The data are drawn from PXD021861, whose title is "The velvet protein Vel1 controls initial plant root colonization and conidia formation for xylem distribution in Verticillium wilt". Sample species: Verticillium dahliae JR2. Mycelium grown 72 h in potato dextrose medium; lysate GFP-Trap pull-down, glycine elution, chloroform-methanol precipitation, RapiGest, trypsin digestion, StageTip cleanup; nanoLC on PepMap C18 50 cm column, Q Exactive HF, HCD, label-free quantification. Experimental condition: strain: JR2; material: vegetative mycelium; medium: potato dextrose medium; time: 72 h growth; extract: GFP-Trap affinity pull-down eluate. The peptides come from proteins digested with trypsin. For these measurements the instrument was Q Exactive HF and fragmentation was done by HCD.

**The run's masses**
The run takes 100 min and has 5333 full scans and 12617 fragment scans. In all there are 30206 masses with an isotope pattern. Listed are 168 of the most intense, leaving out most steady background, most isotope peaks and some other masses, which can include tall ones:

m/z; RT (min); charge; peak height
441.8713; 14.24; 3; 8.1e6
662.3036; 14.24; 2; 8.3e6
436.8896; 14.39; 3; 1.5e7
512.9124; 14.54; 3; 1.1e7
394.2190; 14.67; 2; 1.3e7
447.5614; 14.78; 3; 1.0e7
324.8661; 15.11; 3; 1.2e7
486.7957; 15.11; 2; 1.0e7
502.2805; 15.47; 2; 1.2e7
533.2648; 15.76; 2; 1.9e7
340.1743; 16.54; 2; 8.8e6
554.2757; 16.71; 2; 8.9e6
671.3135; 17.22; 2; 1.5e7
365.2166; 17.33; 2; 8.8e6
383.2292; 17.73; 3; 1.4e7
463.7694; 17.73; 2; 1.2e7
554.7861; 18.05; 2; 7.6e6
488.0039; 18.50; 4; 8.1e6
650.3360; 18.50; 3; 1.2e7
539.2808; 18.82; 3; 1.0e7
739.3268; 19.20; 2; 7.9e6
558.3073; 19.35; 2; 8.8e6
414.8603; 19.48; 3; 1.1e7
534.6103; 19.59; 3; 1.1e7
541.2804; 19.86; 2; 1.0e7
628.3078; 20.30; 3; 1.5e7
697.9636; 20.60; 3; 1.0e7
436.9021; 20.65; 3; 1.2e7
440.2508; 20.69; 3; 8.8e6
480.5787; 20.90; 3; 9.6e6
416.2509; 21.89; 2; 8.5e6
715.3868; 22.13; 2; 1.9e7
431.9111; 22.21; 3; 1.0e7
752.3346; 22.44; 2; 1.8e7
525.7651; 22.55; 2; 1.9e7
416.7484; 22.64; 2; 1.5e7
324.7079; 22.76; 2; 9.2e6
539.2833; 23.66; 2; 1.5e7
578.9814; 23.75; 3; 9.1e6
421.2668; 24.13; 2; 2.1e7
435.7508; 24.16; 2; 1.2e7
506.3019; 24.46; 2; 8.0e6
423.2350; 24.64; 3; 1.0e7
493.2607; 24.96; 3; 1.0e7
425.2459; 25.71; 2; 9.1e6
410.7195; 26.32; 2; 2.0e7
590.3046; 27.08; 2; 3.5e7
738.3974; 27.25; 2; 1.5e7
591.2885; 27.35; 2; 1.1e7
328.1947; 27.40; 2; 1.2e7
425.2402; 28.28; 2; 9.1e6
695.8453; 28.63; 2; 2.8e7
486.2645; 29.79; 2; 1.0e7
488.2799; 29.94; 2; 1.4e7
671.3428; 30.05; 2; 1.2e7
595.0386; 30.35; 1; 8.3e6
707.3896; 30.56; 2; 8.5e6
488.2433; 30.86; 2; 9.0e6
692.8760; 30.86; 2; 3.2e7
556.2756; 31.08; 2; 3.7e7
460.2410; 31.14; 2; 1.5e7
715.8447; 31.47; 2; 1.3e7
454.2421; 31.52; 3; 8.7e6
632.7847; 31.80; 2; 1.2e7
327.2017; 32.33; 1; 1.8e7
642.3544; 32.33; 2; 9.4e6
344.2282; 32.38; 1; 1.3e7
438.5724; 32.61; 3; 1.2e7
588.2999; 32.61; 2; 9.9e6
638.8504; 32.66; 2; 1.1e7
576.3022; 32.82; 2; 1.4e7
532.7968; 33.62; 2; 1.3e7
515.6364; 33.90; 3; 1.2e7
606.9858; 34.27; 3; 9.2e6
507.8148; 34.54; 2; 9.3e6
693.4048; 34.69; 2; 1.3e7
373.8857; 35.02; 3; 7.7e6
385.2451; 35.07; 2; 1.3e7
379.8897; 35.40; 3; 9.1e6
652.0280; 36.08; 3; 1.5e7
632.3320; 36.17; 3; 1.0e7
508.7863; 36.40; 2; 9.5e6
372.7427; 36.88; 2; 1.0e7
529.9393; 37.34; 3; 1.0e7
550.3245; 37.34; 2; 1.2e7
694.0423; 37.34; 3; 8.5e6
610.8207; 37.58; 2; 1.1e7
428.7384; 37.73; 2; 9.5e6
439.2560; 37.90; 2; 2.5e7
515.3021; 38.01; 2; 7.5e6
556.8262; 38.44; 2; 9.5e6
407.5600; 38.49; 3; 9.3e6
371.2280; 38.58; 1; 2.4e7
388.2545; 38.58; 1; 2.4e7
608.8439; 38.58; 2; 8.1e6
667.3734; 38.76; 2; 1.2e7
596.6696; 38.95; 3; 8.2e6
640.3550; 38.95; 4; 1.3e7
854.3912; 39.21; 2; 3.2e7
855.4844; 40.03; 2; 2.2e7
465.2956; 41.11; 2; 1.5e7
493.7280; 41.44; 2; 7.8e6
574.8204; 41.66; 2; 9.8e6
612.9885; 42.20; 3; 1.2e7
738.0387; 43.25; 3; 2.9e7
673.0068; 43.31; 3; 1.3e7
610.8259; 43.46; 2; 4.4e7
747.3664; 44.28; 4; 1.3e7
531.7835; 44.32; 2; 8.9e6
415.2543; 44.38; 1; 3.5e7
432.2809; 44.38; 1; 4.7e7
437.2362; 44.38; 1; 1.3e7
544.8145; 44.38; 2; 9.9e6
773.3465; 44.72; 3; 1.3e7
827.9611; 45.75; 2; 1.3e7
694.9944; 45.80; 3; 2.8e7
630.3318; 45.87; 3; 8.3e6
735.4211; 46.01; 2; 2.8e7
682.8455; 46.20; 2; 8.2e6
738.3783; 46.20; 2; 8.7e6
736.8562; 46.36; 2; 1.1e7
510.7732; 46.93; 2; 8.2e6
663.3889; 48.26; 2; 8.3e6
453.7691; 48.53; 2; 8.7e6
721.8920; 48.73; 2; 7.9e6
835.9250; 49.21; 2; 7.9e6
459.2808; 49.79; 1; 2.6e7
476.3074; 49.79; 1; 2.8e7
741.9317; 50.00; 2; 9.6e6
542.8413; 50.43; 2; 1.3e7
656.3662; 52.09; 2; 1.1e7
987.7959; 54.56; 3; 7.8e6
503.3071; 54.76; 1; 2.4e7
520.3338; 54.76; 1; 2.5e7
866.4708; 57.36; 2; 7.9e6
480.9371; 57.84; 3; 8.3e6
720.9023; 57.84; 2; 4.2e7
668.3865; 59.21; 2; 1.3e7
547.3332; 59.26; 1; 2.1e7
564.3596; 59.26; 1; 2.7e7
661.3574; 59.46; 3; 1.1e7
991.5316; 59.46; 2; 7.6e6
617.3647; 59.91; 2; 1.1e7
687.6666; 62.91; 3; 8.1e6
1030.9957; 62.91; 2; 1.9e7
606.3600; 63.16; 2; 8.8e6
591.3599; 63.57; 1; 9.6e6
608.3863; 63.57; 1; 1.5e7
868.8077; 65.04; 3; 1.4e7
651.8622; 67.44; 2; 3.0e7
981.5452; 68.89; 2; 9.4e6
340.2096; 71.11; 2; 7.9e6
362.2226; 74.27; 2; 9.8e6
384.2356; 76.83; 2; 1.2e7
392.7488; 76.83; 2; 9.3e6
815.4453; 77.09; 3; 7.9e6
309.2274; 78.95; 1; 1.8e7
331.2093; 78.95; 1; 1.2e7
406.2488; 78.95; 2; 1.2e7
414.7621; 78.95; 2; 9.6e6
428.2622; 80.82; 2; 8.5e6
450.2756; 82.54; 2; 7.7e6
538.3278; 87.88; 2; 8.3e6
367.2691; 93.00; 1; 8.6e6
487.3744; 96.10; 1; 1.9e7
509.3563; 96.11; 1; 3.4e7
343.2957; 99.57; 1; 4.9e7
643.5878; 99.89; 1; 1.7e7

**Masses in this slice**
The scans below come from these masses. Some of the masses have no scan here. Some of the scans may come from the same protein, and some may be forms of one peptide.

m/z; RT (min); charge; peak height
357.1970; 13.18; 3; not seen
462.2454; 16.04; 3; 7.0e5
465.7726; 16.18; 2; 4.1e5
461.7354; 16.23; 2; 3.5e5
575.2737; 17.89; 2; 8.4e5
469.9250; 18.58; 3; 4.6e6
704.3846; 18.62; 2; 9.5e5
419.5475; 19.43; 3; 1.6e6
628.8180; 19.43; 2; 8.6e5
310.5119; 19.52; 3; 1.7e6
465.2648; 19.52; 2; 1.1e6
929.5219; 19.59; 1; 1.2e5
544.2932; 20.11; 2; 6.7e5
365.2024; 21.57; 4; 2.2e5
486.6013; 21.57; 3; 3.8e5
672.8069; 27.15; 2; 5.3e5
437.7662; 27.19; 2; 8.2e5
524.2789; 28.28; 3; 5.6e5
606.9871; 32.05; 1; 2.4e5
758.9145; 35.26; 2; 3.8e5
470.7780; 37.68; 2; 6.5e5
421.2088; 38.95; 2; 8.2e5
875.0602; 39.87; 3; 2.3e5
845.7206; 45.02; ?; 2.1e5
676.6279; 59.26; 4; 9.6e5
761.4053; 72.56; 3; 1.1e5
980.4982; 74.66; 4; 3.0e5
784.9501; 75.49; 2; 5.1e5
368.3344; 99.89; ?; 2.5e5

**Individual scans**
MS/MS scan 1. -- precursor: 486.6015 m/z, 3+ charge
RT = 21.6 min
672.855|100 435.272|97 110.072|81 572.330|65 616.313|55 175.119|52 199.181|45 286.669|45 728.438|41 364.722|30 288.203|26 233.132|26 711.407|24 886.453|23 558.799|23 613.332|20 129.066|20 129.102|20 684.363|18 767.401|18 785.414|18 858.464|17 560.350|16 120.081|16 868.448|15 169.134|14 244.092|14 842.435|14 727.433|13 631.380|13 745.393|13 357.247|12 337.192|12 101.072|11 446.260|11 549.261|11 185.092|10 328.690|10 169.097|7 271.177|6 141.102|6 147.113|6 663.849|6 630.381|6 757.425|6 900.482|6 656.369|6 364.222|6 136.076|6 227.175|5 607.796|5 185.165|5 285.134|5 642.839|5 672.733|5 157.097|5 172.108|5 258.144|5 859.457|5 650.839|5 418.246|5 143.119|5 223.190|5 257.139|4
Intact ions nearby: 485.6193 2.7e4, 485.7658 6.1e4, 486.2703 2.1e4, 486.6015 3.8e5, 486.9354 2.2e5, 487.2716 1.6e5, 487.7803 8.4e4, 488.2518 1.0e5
Peptide: IIDRDATTHFLR (prob. 99%)
Protein: NAD(P)-binding domain-containing protein (BJF96_g4066, A0AA44WN63)
Identified fragments:
110.072  immonium H
120.081  immonium F
175.119  y1
199.181  a2
227.175  b2
257.139  int(HF-CO)
271.177  y2-NH3
285.134  int(HF)
286.669  y4(2+)
288.203  y2
337.192  y5(2+)
418.246  y3-NH3
435.272  y3
558.799  y9(2+)
572.330  y4
607.796  y10-NH3(2+)
613.332  b5
616.313  y10(2+)
656.369  a6
663.849  y11-H2O(2+)
672.855  y11(2+)
684.363  b6
757.425  a7
767.401  b7-H2O
785.414  b7
858.464  a8
868.448  b8-H2O
886.453  b8
Likely interfering peptide: AGDPALGLEK (2+), giving b2 129.066, y1 147.113, b3 244.092, y4 446.260, y6 630.381, y7 727.433

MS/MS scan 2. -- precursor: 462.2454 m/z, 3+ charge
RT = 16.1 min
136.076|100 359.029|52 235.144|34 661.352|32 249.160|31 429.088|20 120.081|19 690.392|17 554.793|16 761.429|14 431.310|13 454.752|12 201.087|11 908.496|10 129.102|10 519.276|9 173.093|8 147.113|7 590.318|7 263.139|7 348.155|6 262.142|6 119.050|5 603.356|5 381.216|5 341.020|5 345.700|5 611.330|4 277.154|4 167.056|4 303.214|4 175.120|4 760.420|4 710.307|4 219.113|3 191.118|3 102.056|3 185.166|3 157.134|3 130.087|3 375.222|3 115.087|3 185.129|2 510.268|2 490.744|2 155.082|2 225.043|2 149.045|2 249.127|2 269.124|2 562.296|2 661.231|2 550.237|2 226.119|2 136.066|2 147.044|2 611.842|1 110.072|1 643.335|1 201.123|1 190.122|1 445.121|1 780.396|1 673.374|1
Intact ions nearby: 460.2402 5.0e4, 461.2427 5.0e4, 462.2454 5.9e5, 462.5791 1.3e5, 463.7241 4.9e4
Peptide: YLAEFASGDKRK (prob. 99%)
Protein: 14-3-3 domain-containing protein (BJF96_g7438, A0A2J8BWQ1)
Identified fragments:
102.056  immonium E
120.081  immonium F
129.102  y1-H2O
130.087  y1-NH3
136.076  immonium Y
147.113  y1
157.134  int(LA-CO)
173.093  int(AE-CO)
185.129  int(LA)
191.118  int(FA-CO)
201.087  int(AE)
219.113  int(FA)
249.160  a2
277.154  b2
303.214  y2
345.700  y6(2+)
348.155  int(AEF)
381.216  y7(2+)
431.310  y3
454.752  y8(2+)
510.268  y9-H2O(2+)
519.276  y9(2+)
554.793  y10(2+)
603.356  y5
611.330  y11(2+)
673.374  y6-NH3
690.392  y6
761.429  y7
908.496  y8

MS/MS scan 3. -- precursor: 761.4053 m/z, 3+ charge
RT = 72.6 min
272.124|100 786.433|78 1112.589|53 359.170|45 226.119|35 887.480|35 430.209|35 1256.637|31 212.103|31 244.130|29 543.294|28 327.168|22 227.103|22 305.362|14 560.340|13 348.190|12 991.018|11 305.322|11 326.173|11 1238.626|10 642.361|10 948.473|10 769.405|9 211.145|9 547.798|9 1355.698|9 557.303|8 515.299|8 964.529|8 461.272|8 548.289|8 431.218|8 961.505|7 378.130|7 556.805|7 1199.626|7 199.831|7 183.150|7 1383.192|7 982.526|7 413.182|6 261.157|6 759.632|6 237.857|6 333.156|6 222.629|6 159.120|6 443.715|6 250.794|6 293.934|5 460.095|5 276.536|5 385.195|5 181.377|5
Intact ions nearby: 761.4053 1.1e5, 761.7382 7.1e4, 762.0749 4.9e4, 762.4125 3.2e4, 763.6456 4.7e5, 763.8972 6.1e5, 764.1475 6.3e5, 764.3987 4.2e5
Peptide: DGVIPNFALVGSPQTPEVLSNK (prob. 99%)
Protein: L-type lectin-like domain-containing protein (BJF96_g3183, A0A2J8FIW8)
Identified fragments:
183.150  int(IP-CO)
211.145  int(IP)
212.103  int(PN)
222.629  y4-NH3(2+)
226.119  int(PQ)
227.103  int(PE)
244.130  a3
261.157  y2
272.124  b3
326.173  int(PEV)
327.168  int(PQT)
333.156  int(NFA)
348.190  y3
359.170  int(PNF)
430.209  int(PNFA)
461.272  y4
543.294  int(PNFAL)
547.798  y10-H2O(2+)
548.289  y10-NH3(2+)
556.805  y10(2+)
557.303  y10(2+) iso1
560.340  y5
642.361  int(PNFALV)
769.405  y7-NH3
786.433  y7
887.480  y8
1112.589  y10
1199.626  y11
1238.626  y12-H2O
1256.637  y12
1355.698  y13

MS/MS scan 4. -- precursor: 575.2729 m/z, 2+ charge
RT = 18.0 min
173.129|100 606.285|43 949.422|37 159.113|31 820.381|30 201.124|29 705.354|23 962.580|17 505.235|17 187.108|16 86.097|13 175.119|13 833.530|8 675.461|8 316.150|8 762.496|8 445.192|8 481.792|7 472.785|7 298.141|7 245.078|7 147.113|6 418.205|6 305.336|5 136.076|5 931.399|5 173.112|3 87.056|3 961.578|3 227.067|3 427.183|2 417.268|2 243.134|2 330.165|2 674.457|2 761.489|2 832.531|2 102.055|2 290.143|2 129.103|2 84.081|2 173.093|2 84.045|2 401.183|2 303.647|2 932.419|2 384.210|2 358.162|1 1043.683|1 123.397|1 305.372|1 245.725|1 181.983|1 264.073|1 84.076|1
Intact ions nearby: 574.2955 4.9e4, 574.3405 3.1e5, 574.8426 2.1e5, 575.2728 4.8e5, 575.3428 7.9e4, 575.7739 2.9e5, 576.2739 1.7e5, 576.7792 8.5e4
Peptide: SLEDVTSQDR (prob. 99%)
Protein: NAD(P)-binding domain-containing protein (BJF96_g4066, A0AA44WN63)
Identified fragments:
84.045  immonium E-H2O
86.097  immonium L/I
102.055  immonium E
173.129  a2
175.119  y1
201.124  b2
227.067  int(ED-H2O)
243.134  int(LE)
245.078  int(ED)
290.143  y2
298.141  int(DVT-H2O)
303.647  y5(2+)
316.150  int(DVT)
330.165  b3
358.162  int(LED)
401.183  y3-NH3
418.205  y3
427.183  b4-H2O
445.192  b4
505.235  y4
606.285  y5
705.354  y6
820.381  y7
949.422  y8

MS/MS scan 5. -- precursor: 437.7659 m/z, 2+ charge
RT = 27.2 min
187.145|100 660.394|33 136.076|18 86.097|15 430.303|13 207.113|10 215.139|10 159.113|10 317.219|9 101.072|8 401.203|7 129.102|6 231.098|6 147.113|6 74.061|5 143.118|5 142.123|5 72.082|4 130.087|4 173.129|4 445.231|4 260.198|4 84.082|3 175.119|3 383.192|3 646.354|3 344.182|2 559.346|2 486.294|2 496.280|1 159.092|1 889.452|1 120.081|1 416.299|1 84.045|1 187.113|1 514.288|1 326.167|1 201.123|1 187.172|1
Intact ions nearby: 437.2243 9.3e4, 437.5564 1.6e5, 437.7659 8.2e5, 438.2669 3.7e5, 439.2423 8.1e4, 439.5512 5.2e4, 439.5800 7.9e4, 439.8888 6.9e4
Peptide: TITELGLK (prob. 99%)
Protein: alanine--glyoxylate transaminase (BJF96_g6233, A0A2J8C0Q0)
Identified fragments:
74.061  a1
84.045  immonium E-H2O
84.082  immonium K-NH3
86.097  immonium L/I
129.102  y1-H2O
130.087  y1-NH3
147.113  y1
187.145  a2
215.139  b2
231.098  int(TE)
260.198  y2
317.219  y3
344.182  int(ITE)
401.203  int(TELG)
430.303  y4
445.231  b4
559.346  y5
660.394  y6

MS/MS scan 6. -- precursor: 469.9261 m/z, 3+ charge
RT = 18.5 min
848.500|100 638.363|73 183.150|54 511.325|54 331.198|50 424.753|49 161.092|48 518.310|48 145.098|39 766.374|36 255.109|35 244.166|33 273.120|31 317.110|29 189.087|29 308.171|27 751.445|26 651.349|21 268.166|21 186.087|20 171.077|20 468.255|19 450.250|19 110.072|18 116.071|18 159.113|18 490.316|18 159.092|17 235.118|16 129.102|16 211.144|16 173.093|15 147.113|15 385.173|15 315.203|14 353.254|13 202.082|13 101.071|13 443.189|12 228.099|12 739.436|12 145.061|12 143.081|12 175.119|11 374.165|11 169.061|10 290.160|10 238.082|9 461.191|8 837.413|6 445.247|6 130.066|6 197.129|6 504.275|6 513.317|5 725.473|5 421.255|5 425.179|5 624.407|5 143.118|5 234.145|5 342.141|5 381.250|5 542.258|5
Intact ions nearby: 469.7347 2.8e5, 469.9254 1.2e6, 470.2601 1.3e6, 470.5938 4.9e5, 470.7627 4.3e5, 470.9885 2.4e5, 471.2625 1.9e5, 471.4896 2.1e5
Peptide: TSGQSVPIGIHPSK (prob. 99%)
Protein: KOW domain-containing protein (BJF96_g7951, A0A2J8DRD2)
Identified fragments:
101.071  immonium Q
110.072  immonium H
129.102  y1-H2O
147.113  y1
161.092  a2
171.077  b2-H2O
189.087  b2
228.099  b3-H2O
234.145  y2
255.109  int(SGQ-H2O)
268.166  int(PIG)
273.120  int(SGQ)
308.171  int(GIH)
331.198  y3
374.165  b4
381.250  int(PIGI)
421.255  int(IGIH)
424.753  y8(2+)
443.189  b5-H2O
450.250  y4-H2O
468.255  y4
518.310  int(PIGIH)
542.258  b6-H2O
638.363  y6
751.445  y7
848.500  y8

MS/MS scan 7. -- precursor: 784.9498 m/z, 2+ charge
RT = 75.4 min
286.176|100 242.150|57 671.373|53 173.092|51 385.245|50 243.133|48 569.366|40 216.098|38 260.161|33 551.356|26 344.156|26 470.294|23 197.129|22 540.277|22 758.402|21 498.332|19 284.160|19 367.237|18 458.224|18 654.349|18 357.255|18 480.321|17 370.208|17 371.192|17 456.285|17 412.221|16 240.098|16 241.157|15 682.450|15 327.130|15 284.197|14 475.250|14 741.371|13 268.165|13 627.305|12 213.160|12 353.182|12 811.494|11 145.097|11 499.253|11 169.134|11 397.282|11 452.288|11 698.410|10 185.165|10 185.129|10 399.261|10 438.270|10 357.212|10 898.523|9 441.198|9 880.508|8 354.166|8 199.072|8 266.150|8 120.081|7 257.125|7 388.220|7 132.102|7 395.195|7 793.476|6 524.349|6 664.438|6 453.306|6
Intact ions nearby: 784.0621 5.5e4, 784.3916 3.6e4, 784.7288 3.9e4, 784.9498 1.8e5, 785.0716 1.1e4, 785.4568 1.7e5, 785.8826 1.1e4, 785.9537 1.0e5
Peptide: TALVLALESPVSQQL (prob. 99%)
Protein: 1,4-alpha-glucan-branching enzyme (BJF96_g6249, A0A2J8DY59)
Identified fragments:
132.102  y1
145.097  a2
169.134  int(PV-CO)
173.092  b2
185.129  int(AL)
185.165  int(LV-CO)
197.129  int(PV)
213.160  int(LV)
216.098  int(SQ)
242.150  y2-H2O
243.133  y2-NH3
257.125  int(QQ)
260.161  y2
266.150  int(SPV-H2O)
268.165  b3-H2O
284.160  int(SPV)
284.197  int(ALV)
286.176  b3
344.156  int(SQQ)
367.237  b4-H2O
370.208  y3-H2O
371.192  y3-NH3
385.245  b4
388.220  y3
397.282  int(ALVL)
412.221  int(PVSQ)
458.224  y4-NH3
475.250  y4
480.321  b5-H2O
498.332  b5
540.277  int(PVSQQ)
551.356  b6-H2O
569.366  b6
654.349  y6-NH3
664.438  b7-H2O
671.373  y6
682.450  b7
758.402  y7
793.476  b8-H2O
811.494  b8
880.508  b9-H2O
898.523  b9

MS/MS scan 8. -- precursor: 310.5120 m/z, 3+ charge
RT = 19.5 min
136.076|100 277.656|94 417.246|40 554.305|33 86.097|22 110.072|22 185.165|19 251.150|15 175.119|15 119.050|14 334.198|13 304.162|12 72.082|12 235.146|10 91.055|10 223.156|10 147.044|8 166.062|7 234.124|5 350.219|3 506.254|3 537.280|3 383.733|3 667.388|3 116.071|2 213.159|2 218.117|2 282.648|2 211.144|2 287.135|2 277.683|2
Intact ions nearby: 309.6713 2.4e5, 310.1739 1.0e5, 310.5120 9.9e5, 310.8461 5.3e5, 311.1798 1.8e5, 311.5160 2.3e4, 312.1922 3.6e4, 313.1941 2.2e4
Peptide: YVIHIER (prob. 99%)
Protein: KOW domain-containing protein (BJF96_g7951, A0A2J8DRD2)
Identified fragments:
72.082  immonium V
86.097  immonium L/I
110.072  immonium H
136.076  immonium Y
175.119  y1
185.165  int(VI-CO)
213.159  int(VI)
223.156  int(IH-CO)
235.146  a2
251.150  int(IH)
277.656  y4(2+)
287.135  y2-NH3
304.162  y2
334.198  y5(2+)
350.219  int(VIH)
383.733  y6(2+)
417.246  y3
537.280  y4-NH3
554.305  y4
667.388  y5

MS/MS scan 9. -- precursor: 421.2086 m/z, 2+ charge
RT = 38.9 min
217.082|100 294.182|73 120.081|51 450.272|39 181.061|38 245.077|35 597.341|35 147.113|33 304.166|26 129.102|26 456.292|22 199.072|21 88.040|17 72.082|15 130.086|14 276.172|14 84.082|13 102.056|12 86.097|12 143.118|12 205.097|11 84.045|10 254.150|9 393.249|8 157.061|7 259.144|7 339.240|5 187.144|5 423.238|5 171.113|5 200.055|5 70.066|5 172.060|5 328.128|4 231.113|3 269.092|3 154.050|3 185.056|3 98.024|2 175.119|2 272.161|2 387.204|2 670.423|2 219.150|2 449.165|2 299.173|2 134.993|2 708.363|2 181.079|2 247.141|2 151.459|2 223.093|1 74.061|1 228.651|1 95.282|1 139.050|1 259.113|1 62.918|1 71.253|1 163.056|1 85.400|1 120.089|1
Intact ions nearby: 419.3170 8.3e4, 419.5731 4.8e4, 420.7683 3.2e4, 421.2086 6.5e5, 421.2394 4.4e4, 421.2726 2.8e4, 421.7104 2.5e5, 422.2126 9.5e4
Peptide: DEFGVFK (prob. 99%)
Protein: 1,4-alpha-glucan-branching enzyme (BJF96_g6249, A0A2J8DY59)
Identified fragments:
72.082  immonium V
84.045  immonium E-H2O
84.082  immonium K-NH3
88.040  a1
102.056  immonium E
120.081  immonium F
129.102  y1-H2O
130.086  y1-NH3
147.113  y1
205.097  int(FG)
217.082  a2
245.077  b2
276.172  y2-H2O
294.182  y2
299.173  y5(2+)
304.166  int(FGV)
393.249  y3
449.165  b4
450.272  y4
597.341  y5

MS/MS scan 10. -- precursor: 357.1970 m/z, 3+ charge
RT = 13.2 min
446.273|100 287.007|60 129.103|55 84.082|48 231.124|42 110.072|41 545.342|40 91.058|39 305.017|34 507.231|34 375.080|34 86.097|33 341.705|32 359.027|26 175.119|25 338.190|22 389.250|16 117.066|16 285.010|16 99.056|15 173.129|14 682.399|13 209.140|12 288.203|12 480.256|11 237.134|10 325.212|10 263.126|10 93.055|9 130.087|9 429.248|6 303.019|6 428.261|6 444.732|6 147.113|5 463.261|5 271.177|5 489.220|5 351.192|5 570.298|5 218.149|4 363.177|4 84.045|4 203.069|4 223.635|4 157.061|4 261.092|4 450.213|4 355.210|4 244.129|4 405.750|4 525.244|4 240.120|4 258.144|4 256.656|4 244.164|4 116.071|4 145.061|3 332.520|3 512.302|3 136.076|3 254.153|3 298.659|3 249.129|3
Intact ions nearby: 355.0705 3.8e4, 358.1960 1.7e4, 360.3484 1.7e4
Peptide: GSDKHVGTIR (prob. 99%)
Protein: 14-3-3 domain-containing protein (BJF96_g7438, A0A2J8BWQ1)
Identified fragments:
84.082  immonium K-NH3
86.097  immonium L/I
110.072  immonium H
117.066  a2
145.061  b2
175.119  y1
209.140  int(HV-CO)
237.134  int(HV)
244.129  int(DK)
258.144  int(VGT)
263.126  b5(2+)
271.177  y2-NH3
288.203  y2
338.190  y9(3+)
341.705  y6(2+)
351.192  precursor-H2O(3+)
389.250  y3
405.750  y7(2+)
428.261  y4-H2O
429.248  y4-NH3
446.273  y4
463.261  y8(2+)
480.256  int(DKHV)
507.231  b5-H2O
525.244  b5
545.342  y5
682.399  y6

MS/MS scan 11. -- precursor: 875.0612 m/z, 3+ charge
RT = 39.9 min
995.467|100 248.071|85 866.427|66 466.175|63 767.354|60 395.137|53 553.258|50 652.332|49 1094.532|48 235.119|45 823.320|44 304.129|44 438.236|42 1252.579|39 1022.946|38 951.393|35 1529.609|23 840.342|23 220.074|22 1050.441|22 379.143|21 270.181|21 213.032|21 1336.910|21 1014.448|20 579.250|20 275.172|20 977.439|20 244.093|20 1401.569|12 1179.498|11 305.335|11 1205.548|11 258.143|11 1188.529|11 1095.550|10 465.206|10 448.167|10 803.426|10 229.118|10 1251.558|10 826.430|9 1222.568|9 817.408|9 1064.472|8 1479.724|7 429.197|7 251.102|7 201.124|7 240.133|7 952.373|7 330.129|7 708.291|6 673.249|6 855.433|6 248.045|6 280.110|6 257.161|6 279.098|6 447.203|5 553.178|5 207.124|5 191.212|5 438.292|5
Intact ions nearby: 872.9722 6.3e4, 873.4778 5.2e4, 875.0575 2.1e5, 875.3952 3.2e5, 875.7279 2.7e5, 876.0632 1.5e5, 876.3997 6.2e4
Peptide: SC(cam)FAIPHTENEDQVEVDVDYQK (prob. 99%)
Protein: Eukaryotic translation initiation factor 3 subunit F (BJF96_g1488, A0A2J8CRV8)
Identified fragments:
201.124  int(VE-CO)
207.124  int(PH-CO)
220.074  a2
229.118  int(VE)
235.119  int(PH)
244.093  int(EN)
248.071  b2
251.102  int(DY-CO)
257.161  y2-H2O
258.143  y2-NH3
275.172  y2
279.098  int(DY)
330.129  int(DVD)
379.143  int(C(cam)FA)
395.137  b3
429.197  int(VDVD)
438.236  y3
448.167  b4-H2O
465.206  int(PHTE)
466.175  b4
553.258  y4
579.250  b5
652.332  y5
708.291  int(PHTENE)
767.354  y6
866.427  y7
977.439  y8-H2O
995.467  y8
1014.448  y17-NH3(2+)
1022.946  y17(2+)
1094.532  y9
1205.548  y10-NH3
1401.569  b12
1529.609  b13

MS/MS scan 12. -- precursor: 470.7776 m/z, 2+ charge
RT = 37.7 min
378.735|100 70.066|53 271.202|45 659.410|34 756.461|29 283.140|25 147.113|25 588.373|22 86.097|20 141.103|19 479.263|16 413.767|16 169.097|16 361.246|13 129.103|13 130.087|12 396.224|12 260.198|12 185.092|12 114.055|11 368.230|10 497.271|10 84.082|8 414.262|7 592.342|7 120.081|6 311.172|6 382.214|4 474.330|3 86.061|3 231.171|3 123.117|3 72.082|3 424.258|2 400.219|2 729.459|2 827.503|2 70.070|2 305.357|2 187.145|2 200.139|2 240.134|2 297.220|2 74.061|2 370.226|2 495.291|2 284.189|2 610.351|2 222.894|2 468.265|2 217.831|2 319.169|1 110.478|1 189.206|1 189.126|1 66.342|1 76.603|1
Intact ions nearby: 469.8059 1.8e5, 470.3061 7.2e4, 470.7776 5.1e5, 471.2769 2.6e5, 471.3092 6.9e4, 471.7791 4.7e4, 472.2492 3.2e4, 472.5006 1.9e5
Peptide: (ac)-AAPANITIK (prob. 99%)
Protein: LCCL domain-containing protein (BJF96_g4694, A0A2J8E8P6)
Identified fragments:
70.066  immonium P
74.061  immonium T
84.082  immonium K-NH3
86.061  a1
86.097  immonium L/I
114.055  b1
129.103  y1-H2O
130.087  y1-NH3
141.103  int(AP-CO)
147.113  y1
169.097  int(AP)
185.092  b2
240.134  int(APA)
260.198  y2
283.140  int(PAN)
361.246  y3
370.226  y7-NH3(2+)
378.735  y7(2+)
396.224  int(PANI)
400.219  int(ANIT)
474.330  y4
497.271  int(PANIT)
588.373  y5
659.410  y6
756.461  y7
827.503  y8

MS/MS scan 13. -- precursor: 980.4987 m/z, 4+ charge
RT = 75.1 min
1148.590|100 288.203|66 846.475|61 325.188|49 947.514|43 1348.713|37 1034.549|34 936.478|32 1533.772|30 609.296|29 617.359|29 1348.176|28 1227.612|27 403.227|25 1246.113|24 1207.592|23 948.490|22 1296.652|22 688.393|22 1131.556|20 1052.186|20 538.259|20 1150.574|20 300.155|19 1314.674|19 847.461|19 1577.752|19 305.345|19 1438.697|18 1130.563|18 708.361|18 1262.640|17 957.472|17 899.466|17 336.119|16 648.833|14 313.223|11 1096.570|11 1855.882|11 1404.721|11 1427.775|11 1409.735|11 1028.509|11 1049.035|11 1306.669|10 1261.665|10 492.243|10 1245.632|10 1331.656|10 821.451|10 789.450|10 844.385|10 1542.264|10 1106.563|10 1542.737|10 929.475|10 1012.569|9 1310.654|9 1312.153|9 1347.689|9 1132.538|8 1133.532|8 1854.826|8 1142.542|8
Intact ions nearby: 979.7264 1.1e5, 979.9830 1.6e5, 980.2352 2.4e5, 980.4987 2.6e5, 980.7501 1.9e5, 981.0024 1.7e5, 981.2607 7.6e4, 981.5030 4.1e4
Peptide: ADSDVWAQLRPGDVIHVETPLNPTGEALDLVAYAER at M+1 (prob. 85%); or other (prob. 15%)
Protein: Cystathionine gamma-synthase (BJF96_g7827, A0AA44WCB2)
Identified fragments:
538.259  y4
609.296  y5
648.833  b12(2+)
708.361  y6
821.451  y7
936.478  y8
1142.542  b10
1150.574  b21(2+)
1207.592  b22(2+)
1245.632  y23-NH3(2+)
1296.652  b12
1306.669  y12
1331.656  y25-NH3(2+)

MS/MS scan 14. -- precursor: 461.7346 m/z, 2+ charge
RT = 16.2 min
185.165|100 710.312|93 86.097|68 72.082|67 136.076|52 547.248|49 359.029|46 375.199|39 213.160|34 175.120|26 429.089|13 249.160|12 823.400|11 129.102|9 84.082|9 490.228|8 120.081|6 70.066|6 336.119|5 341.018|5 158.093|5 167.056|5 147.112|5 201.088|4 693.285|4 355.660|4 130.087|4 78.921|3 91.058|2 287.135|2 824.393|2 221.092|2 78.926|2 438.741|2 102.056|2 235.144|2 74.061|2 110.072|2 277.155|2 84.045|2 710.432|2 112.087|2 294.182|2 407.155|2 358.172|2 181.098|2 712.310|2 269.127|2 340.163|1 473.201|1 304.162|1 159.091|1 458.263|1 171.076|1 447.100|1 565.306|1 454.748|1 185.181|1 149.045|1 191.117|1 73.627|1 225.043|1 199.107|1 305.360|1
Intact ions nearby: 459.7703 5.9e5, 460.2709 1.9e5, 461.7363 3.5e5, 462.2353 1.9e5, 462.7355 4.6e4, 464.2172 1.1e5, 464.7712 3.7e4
Peptide: VLYGDAER (prob. 99%)
Protein: Eukaryotic translation initiation factor 3 subunit F (BJF96_g1488, A0A2J8CRV8)
Identified fragments:
72.082  immonium V
84.045  immonium E-H2O
86.097  immonium L/I
102.056  immonium E
112.087  immonium R-NH3
136.076  immonium Y
158.093  y1-NH3
175.120  y1
185.165  a2
201.088  int(AE)
213.160  b2
221.092  int(YG)
249.160  int(LY-CO)
277.155  int(LY)
287.135  y2-NH3
304.162  y2
336.119  int(YGD)
355.660  y6(2+)
358.172  y3-NH3
375.199  y3
407.155  int(YGDA)
473.201  y4-NH3
490.228  y4
547.248  y5
693.285  y6-NH3
710.312  y6
823.400  y7

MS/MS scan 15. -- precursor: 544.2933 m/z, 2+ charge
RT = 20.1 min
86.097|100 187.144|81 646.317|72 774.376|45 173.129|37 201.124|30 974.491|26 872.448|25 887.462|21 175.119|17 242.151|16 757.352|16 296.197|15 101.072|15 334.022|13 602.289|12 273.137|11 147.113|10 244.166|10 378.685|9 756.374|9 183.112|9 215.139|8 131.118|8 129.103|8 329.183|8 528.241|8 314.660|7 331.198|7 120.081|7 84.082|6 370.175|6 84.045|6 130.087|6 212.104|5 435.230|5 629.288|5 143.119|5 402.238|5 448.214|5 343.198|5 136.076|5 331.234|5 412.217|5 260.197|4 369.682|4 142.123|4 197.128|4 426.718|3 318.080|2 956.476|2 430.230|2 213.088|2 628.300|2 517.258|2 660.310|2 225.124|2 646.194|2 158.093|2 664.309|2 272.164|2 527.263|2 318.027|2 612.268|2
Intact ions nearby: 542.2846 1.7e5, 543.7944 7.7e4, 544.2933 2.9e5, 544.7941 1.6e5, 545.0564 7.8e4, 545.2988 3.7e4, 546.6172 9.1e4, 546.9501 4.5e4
Peptide: ISLQTPSGER (prob. 99%)
Protein: 1,4-alpha-glucan-branching enzyme (BJF96_g6249, A0A2J8DY59)
Identified fragments:
84.045  immonium E-H2O
86.097  immonium L/I
101.072  immonium Q
158.093  y1-NH3
173.129  a2
175.119  y1
183.112  b2-H2O
201.124  b2
242.151  int(LQ)
273.137  y5(2+)
296.197  b3-H2O
314.660  y6-H2O(2+)
329.183  int(SLQ)
343.198  int(LQT)
378.685  y7-H2O(2+)
430.230  int(SLQT)
435.230  y8-H2O(2+)
448.214  y4
527.263  y5-H2O
528.241  y5-NH3
628.300  y6-H2O
629.288  y6-NH3
646.317  y6
757.352  y7-NH3
774.376  y7
887.462  y8
956.476  y9-H2O
974.491  y9

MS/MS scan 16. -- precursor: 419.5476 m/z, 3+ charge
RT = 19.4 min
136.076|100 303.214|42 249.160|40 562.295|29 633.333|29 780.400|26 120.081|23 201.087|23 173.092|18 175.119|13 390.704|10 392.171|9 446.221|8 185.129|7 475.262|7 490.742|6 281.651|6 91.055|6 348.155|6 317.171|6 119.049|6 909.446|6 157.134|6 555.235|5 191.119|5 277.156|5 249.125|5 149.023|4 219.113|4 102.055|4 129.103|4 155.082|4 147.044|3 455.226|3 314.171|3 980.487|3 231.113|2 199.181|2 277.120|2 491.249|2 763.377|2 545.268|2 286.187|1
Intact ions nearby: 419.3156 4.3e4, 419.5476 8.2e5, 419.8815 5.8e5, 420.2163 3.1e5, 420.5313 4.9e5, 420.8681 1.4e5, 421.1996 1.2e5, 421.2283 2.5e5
Compared with scan 2, the neutral mass is about 128.09 Da lighter. Recurring here: scan 2's b2. Shifted by that mass, divided by the ion's charge: scan 2's y2 to 175.119 (y1 here), y3 to 303.214 (y2 here), y5 to 475.262 (y4 here), y6 to 562.295 (y5 here), y6(2+) to 281.651 (y5(2+) here).
Peptide: YLAEFASGDKR (prob. 99%)
Protein: 14-3-3 domain-containing protein (BJF96_g7438, A0A2J8BWQ1)
Identified fragments:
102.055  immonium E
120.081  immonium F
136.076  immonium Y
157.134  int(LA-CO)
173.092  int(AE-CO)
175.119  y1
185.129  int(LA)
191.119  int(FA-CO)
201.087  int(AE)
219.113  int(FA)
249.125  int(EF-CO)
249.160  a2
277.120  int(EF)
277.156  b2
281.651  y5(2+)
286.187  y2-NH3
303.214  y2
314.171  int(LAE)
317.171  y6(2+)
348.155  int(AEF)
390.704  y7(2+)
446.221  y8-H2O(2+)
455.226  y8(2+)
475.262  y4
490.742  y9(2+)
545.268  y5-NH3
562.295  y5
633.333  y6
763.377  y7-NH3
780.400  y7
909.446  y8
980.487  y9

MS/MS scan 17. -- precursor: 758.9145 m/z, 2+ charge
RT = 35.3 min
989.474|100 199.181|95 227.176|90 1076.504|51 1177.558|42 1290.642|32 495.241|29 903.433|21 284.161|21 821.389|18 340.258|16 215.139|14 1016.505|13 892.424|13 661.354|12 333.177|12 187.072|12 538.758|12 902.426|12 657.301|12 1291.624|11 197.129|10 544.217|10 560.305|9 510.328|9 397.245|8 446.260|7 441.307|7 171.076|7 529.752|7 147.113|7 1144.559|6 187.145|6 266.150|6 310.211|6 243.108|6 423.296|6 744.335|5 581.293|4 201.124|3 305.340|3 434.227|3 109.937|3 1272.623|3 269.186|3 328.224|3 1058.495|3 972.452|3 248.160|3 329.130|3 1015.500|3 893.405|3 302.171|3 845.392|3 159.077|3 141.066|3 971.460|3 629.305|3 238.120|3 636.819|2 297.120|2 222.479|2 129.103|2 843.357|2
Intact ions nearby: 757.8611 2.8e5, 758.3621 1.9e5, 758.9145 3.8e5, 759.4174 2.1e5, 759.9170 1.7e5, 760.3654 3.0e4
Peptide: LILTSPAC(cam)TNIGEK (prob. 90%)
Protein: Eukaryotic translation initiation factor 2 subunit gamma (BJF96_g4736, A0A2J8CYL5)
Identified fragments:
129.103  y1-H2O
147.113  y1
159.077  int(GE-CO)
187.072  int(GE)
187.145  int(LT-CO)
197.129  int(LT-H2O)
199.181  a2
215.139  int(LT)
227.176  b2
284.161  int(LTS-H2O)
302.171  int(LTS)
310.211  int(ILT-H2O)
328.224  int(ILT)
329.130  int(PAC(cam))
333.177  y3
340.258  b3
423.296  b4-H2O
441.307  b4
446.260  y4
495.241  y9(2+)
510.328  b5-H2O
529.752  y10-H2O(2+)
538.758  y10(2+)
544.217  int(PAC(cam)TN)
560.305  y5
636.819  y12-H2O(2+)
657.301  int(PAC(cam)TNI)
661.354  y6
821.389  y7
892.424  y8
971.460  y9-H2O
972.452  y9-NH3
989.474  y9
1058.495  y10-H2O
1076.504  y10
1177.558  y11
1272.623  y12-H2O
1290.642  y12

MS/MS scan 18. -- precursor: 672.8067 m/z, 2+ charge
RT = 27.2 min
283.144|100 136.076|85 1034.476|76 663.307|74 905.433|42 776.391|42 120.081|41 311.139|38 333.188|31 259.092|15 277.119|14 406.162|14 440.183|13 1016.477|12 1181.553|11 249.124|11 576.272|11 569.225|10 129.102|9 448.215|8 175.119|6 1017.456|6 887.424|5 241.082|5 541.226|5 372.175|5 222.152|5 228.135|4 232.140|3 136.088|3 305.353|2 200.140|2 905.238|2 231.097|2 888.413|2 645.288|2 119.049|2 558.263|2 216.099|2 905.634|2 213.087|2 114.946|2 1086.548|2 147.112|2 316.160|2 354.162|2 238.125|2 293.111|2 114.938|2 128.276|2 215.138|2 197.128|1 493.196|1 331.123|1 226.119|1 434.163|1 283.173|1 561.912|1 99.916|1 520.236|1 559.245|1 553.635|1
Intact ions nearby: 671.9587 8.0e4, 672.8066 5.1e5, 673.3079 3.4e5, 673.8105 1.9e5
Peptide: YFEEISQDTGR (prob. 99%)
Protein: eRF1/Pelota-like N-terminal domain-containing protein (VDGE_05953, A0A444RZB7)
Identified fragments:
120.081  immonium F
136.076  immonium Y
175.119  y1
216.099  int(SQ)
231.097  int(EE-CO)
232.140  y2
241.082  int(EE-H2O)
249.124  int(FE-CO)
259.092  int(EE)
277.119  int(FE)
283.144  a2
311.139  b2
316.160  y3-NH3
331.123  int(SQD)
333.188  y3
372.175  int(EEI)
406.162  int(FEE)
440.183  b3
448.215  y4
541.226  a4
558.263  y5-H2O
559.245  y5-NH3
569.225  b4
576.272  y5
663.307  y6
776.391  y7
887.424  y8-H2O
888.413  y8-NH3
905.433  y8
1017.456  y9-NH3
1034.476  y9
1181.553  y10

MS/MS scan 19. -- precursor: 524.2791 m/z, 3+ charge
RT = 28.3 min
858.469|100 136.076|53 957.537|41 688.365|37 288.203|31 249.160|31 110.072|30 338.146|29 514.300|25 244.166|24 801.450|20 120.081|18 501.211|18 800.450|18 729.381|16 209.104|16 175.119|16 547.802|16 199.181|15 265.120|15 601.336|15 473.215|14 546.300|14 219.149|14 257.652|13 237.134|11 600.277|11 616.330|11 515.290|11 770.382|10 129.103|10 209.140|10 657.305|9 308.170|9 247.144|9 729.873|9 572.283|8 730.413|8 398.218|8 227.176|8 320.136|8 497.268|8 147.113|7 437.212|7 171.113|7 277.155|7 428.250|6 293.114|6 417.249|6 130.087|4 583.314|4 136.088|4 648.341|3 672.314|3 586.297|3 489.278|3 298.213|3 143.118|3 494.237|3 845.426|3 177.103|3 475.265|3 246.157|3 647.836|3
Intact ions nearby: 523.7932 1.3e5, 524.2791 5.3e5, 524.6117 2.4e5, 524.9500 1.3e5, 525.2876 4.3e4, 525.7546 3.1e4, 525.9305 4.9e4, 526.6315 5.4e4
Peptide: IYEAHVGISSPELR (prob. 99%)
Protein: 1,4-alpha-glucan-branching enzyme (BJF96_g6249, A0A2J8DY59)
Identified fragments:
110.072  immonium H
136.076  immonium Y
143.118  int(GI-CO)
171.113  int(GI)
175.119  y1
209.104  int(AH)
209.140  int(HV-CO)
237.134  int(HV)
249.160  a2
257.652  y4(2+)
265.120  int(YE-CO)
277.155  b2
288.203  y2
293.114  int(YE)
308.170  int(AHV)
320.136  int(EAH-H2O)
338.146  int(EAH)
417.249  y3
437.212  int(EAHV)
497.268  y4-NH3
501.211  int(YEAH)
514.300  y4
547.802  y10(2+)
583.314  y11(2+)
601.336  y5
647.836  y12(2+)
648.341  y12(2+) iso1
688.365  y6
729.381  y13(2+)
770.382  b7
801.450  y7
858.469  y8
957.537  y9

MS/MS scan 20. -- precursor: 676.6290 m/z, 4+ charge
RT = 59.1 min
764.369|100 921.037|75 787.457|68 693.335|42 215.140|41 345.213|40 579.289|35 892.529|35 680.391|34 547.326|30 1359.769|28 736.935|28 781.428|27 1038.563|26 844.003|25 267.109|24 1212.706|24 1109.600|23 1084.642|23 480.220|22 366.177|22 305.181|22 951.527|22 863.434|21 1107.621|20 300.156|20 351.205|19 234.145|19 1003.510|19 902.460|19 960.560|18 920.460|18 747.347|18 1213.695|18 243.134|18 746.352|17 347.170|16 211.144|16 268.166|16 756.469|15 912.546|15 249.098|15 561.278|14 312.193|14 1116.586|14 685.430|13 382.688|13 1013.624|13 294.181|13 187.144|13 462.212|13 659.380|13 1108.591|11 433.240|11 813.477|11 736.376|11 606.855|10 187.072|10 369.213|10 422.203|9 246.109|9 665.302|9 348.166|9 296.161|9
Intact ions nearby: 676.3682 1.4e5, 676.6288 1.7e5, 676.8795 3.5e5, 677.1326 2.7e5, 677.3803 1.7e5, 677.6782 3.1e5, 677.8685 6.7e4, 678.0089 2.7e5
Peptide: EHVNVNAVGPLTLFQATRPLLQASK (prob. 99%)
Protein: Aflatoxin biosynthesis ketoreductase nor-1 (BJF96_g7638, A0AA44WDZ8)
Identified fragments:
187.144  int(LT-CO)
211.144  int(PL)
215.140  int(LT)
234.145  y2
249.098  b2-H2O
267.109  b2
268.166  int(GPL)
294.181  int(PLT-H2O)
305.181  y3
312.193  int(PLT)
347.170  b6(2+)
348.166  b3-H2O
366.177  b3
369.213  int(GPLT)
382.688  b7(2+)
433.240  y4
462.212  b4-H2O
480.220  b4
561.278  b5-H2O
579.289  b5
606.855  y11(2+)
680.391  y12(2+)
693.335  b6
736.376  a7
736.935  y13(2+)
746.352  b7-H2O
747.347  b7-NH3
756.469  y7
764.369  b7
787.457  y14(2+)
844.003  y15(2+)
863.434  b8
892.529  y16(2+)
920.460  b9
921.037  y17(2+)
1084.642  y10
1212.706  y11
1359.769  y12

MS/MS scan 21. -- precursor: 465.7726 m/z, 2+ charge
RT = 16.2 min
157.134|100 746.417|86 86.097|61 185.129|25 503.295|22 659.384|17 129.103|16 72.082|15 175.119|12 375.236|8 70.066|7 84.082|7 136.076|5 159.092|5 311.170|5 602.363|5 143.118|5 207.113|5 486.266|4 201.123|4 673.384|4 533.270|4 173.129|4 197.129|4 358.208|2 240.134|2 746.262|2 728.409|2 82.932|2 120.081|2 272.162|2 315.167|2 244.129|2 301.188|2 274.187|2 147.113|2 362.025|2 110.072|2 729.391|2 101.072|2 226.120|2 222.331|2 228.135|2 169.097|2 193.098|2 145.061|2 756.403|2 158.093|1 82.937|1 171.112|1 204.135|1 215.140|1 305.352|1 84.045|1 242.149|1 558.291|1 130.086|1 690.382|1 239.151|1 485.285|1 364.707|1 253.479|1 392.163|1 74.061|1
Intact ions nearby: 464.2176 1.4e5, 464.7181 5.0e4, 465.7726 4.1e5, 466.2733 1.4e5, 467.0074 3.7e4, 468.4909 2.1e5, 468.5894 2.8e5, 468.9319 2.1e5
Peptide: AISGVQTVR (prob. 99%)
Protein: Eukaryotic translation initiation factor 2 subunit gamma (BJF96_g4736, A0A2J8CYL5)
Identified fragments:
72.082  immonium V
74.061  immonium T
84.045  immonium Q-NH3
86.097  immonium L/I
101.072  immonium Q
145.061  int(SG)
157.134  a2
158.093  y1-NH3
173.129  int(IS-CO)
175.119  y1
185.129  b2
201.123  int(IS)
226.120  int(SGV-H2O)
228.135  int(VQ)
244.129  int(SGV)
272.162  b3
274.187  y2
311.170  b4-H2O
358.208  y3-NH3
364.707  y7-H2O(2+)
375.236  y3
485.285  y4-H2O
486.266  y4-NH3
503.295  y4
602.363  y5
659.384  y6
728.409  y7-H2O
729.391  y7-NH3
746.417  y7

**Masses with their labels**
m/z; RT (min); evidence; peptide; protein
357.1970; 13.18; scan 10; GSDKHVGTIR; 14-3-3 domain-containing protein (A0A2J8BWQ1)
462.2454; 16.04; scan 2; YLAEFASGDKRK; 14-3-3 domain-containing protein (A0A2J8BWQ1)
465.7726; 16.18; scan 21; AISGVQTVR; Eukaryotic translation initiation factor 2 subunit gamma (A0A2J8CYL5)
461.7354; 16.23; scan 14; VLYGDAER; Eukaryotic translation initiation factor 3 subunit F (A0A2J8CRV8)
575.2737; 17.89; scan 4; SLEDVTSQDR; NAD(P)-binding domain-containing protein (A0AA44WN63)
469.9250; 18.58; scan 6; TSGQSVPIGIHPSK; KOW domain-containing protein (A0A2J8DRD2)
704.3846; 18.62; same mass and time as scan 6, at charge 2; TSGQSVPIGIHPSK; KOW domain-containing protein (A0A2J8DRD2)
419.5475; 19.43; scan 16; YLAEFASGDKR; 14-3-3 domain-containing protein (A0A2J8BWQ1)
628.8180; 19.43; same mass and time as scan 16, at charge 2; YLAEFASGDKR; 14-3-3 domain-containing protein (A0A2J8BWQ1)
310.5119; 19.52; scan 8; YVIHIER; KOW domain-containing protein (A0A2J8DRD2)
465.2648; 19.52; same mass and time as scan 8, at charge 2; YVIHIER; KOW domain-containing protein (A0A2J8DRD2)
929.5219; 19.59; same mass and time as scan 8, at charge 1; YVIHIER; KOW domain-containing protein (A0A2J8DRD2)
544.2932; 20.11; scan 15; ISLQTPSGER; 1,4-alpha-glucan-branching enzyme (A0A2J8DY59)
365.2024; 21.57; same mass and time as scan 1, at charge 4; IIDRDATTHFLR; NAD(P)-binding domain-containing protein (A0AA44WN63)
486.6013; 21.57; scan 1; IIDRDATTHFLR; NAD(P)-binding domain-containing protein (A0AA44WN63)
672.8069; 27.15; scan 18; YFEEISQDTGR; eRF1/Pelota-like N-terminal domain-containing protein (A0A444RZB7)
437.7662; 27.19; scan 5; TITELGLK; alanine--glyoxylate transaminase (A0A2J8C0Q0)
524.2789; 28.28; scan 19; IYEAHVGISSPELR; 1,4-alpha-glucan-branching enzyme (A0A2J8DY59)
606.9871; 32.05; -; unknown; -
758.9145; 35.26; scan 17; LILTSPAC(cam)TNIGEK; Eukaryotic translation initiation factor 2 subunit gamma (A0A2J8CYL5)
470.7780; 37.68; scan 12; (ac)-AAPANITIK; LCCL domain-containing protein (A0A2J8E8P6)
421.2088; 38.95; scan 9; DEFGVFK; 1,4-alpha-glucan-branching enzyme (A0A2J8DY59)
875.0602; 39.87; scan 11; SC(cam)FAIPHTENEDQVEVDVDYQK; Eukaryotic translation initiation factor 3 subunit F (A0A2J8CRV8)
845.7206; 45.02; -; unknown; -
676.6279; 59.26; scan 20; EHVNVNAVGPLTLFQATRPLLQASK; Aflatoxin biosynthesis ketoreductase nor-1 (A0AA44WDZ8)
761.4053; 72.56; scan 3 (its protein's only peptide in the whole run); DGVIPNFALVGSPQTPEVLSNK; L-type lectin-like domain-containing protein (A0A2J8FIW8) (rests on one peptide)
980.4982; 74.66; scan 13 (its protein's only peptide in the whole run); ADSDVWAQLRPGDVIHVETPLNPTGEALDLVAYAER at M+1; Cystathionine gamma-synthase (A0AA44WCB2) (rests on one peptide)
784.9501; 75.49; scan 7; TALVLALESPVSQQL; 1,4-alpha-glucan-branching enzyme (A0A2J8DY59)
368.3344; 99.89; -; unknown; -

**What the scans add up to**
- Scans 1 and 4: 2 peptides of NAD(P)-binding domain-containing protein (BJF96_g4066, A0AA44WN63). These scans cover residues 59-68 and 98-109 of its 264 residues.
- Scans 2, 10 and 16: 3 peptides of 14-3-3 domain-containing protein (BJF96_g7438, A0A2J8BWQ1). These scans cover residues 75-84 and 132-143 of its 282 residues.
- Scans 6 and 8: 2 peptides of KOW domain-containing protein (BJF96_g7951, A0A2J8DRD2). These scans cover residues 78-84 and 90-103 of its 136 residues.
- Scans 7, 9, 15 and 19: 4 peptides of 1,4-alpha-glucan-branching enzyme (BJF96_g6249, A0A2J8DY59). These scans cover residues 118-124, 144-153, 202-215 and 694-708 of its 708 residues.
- Scans 11 and 14: 2 peptides of Eukaryotic translation initiation factor 3 subunit F (BJF96_g1488, A0A2J8CRV8). These scans cover residues 77-98 and 189-196 of its 366 residues.
- Scans 17 and 21: 2 peptides of Eukaryotic translation initiation factor 2 subunit gamma (BJF96_g4736, A0A2J8CYL5). These scans cover residues 101-109 and 467-480 of its 510 residues.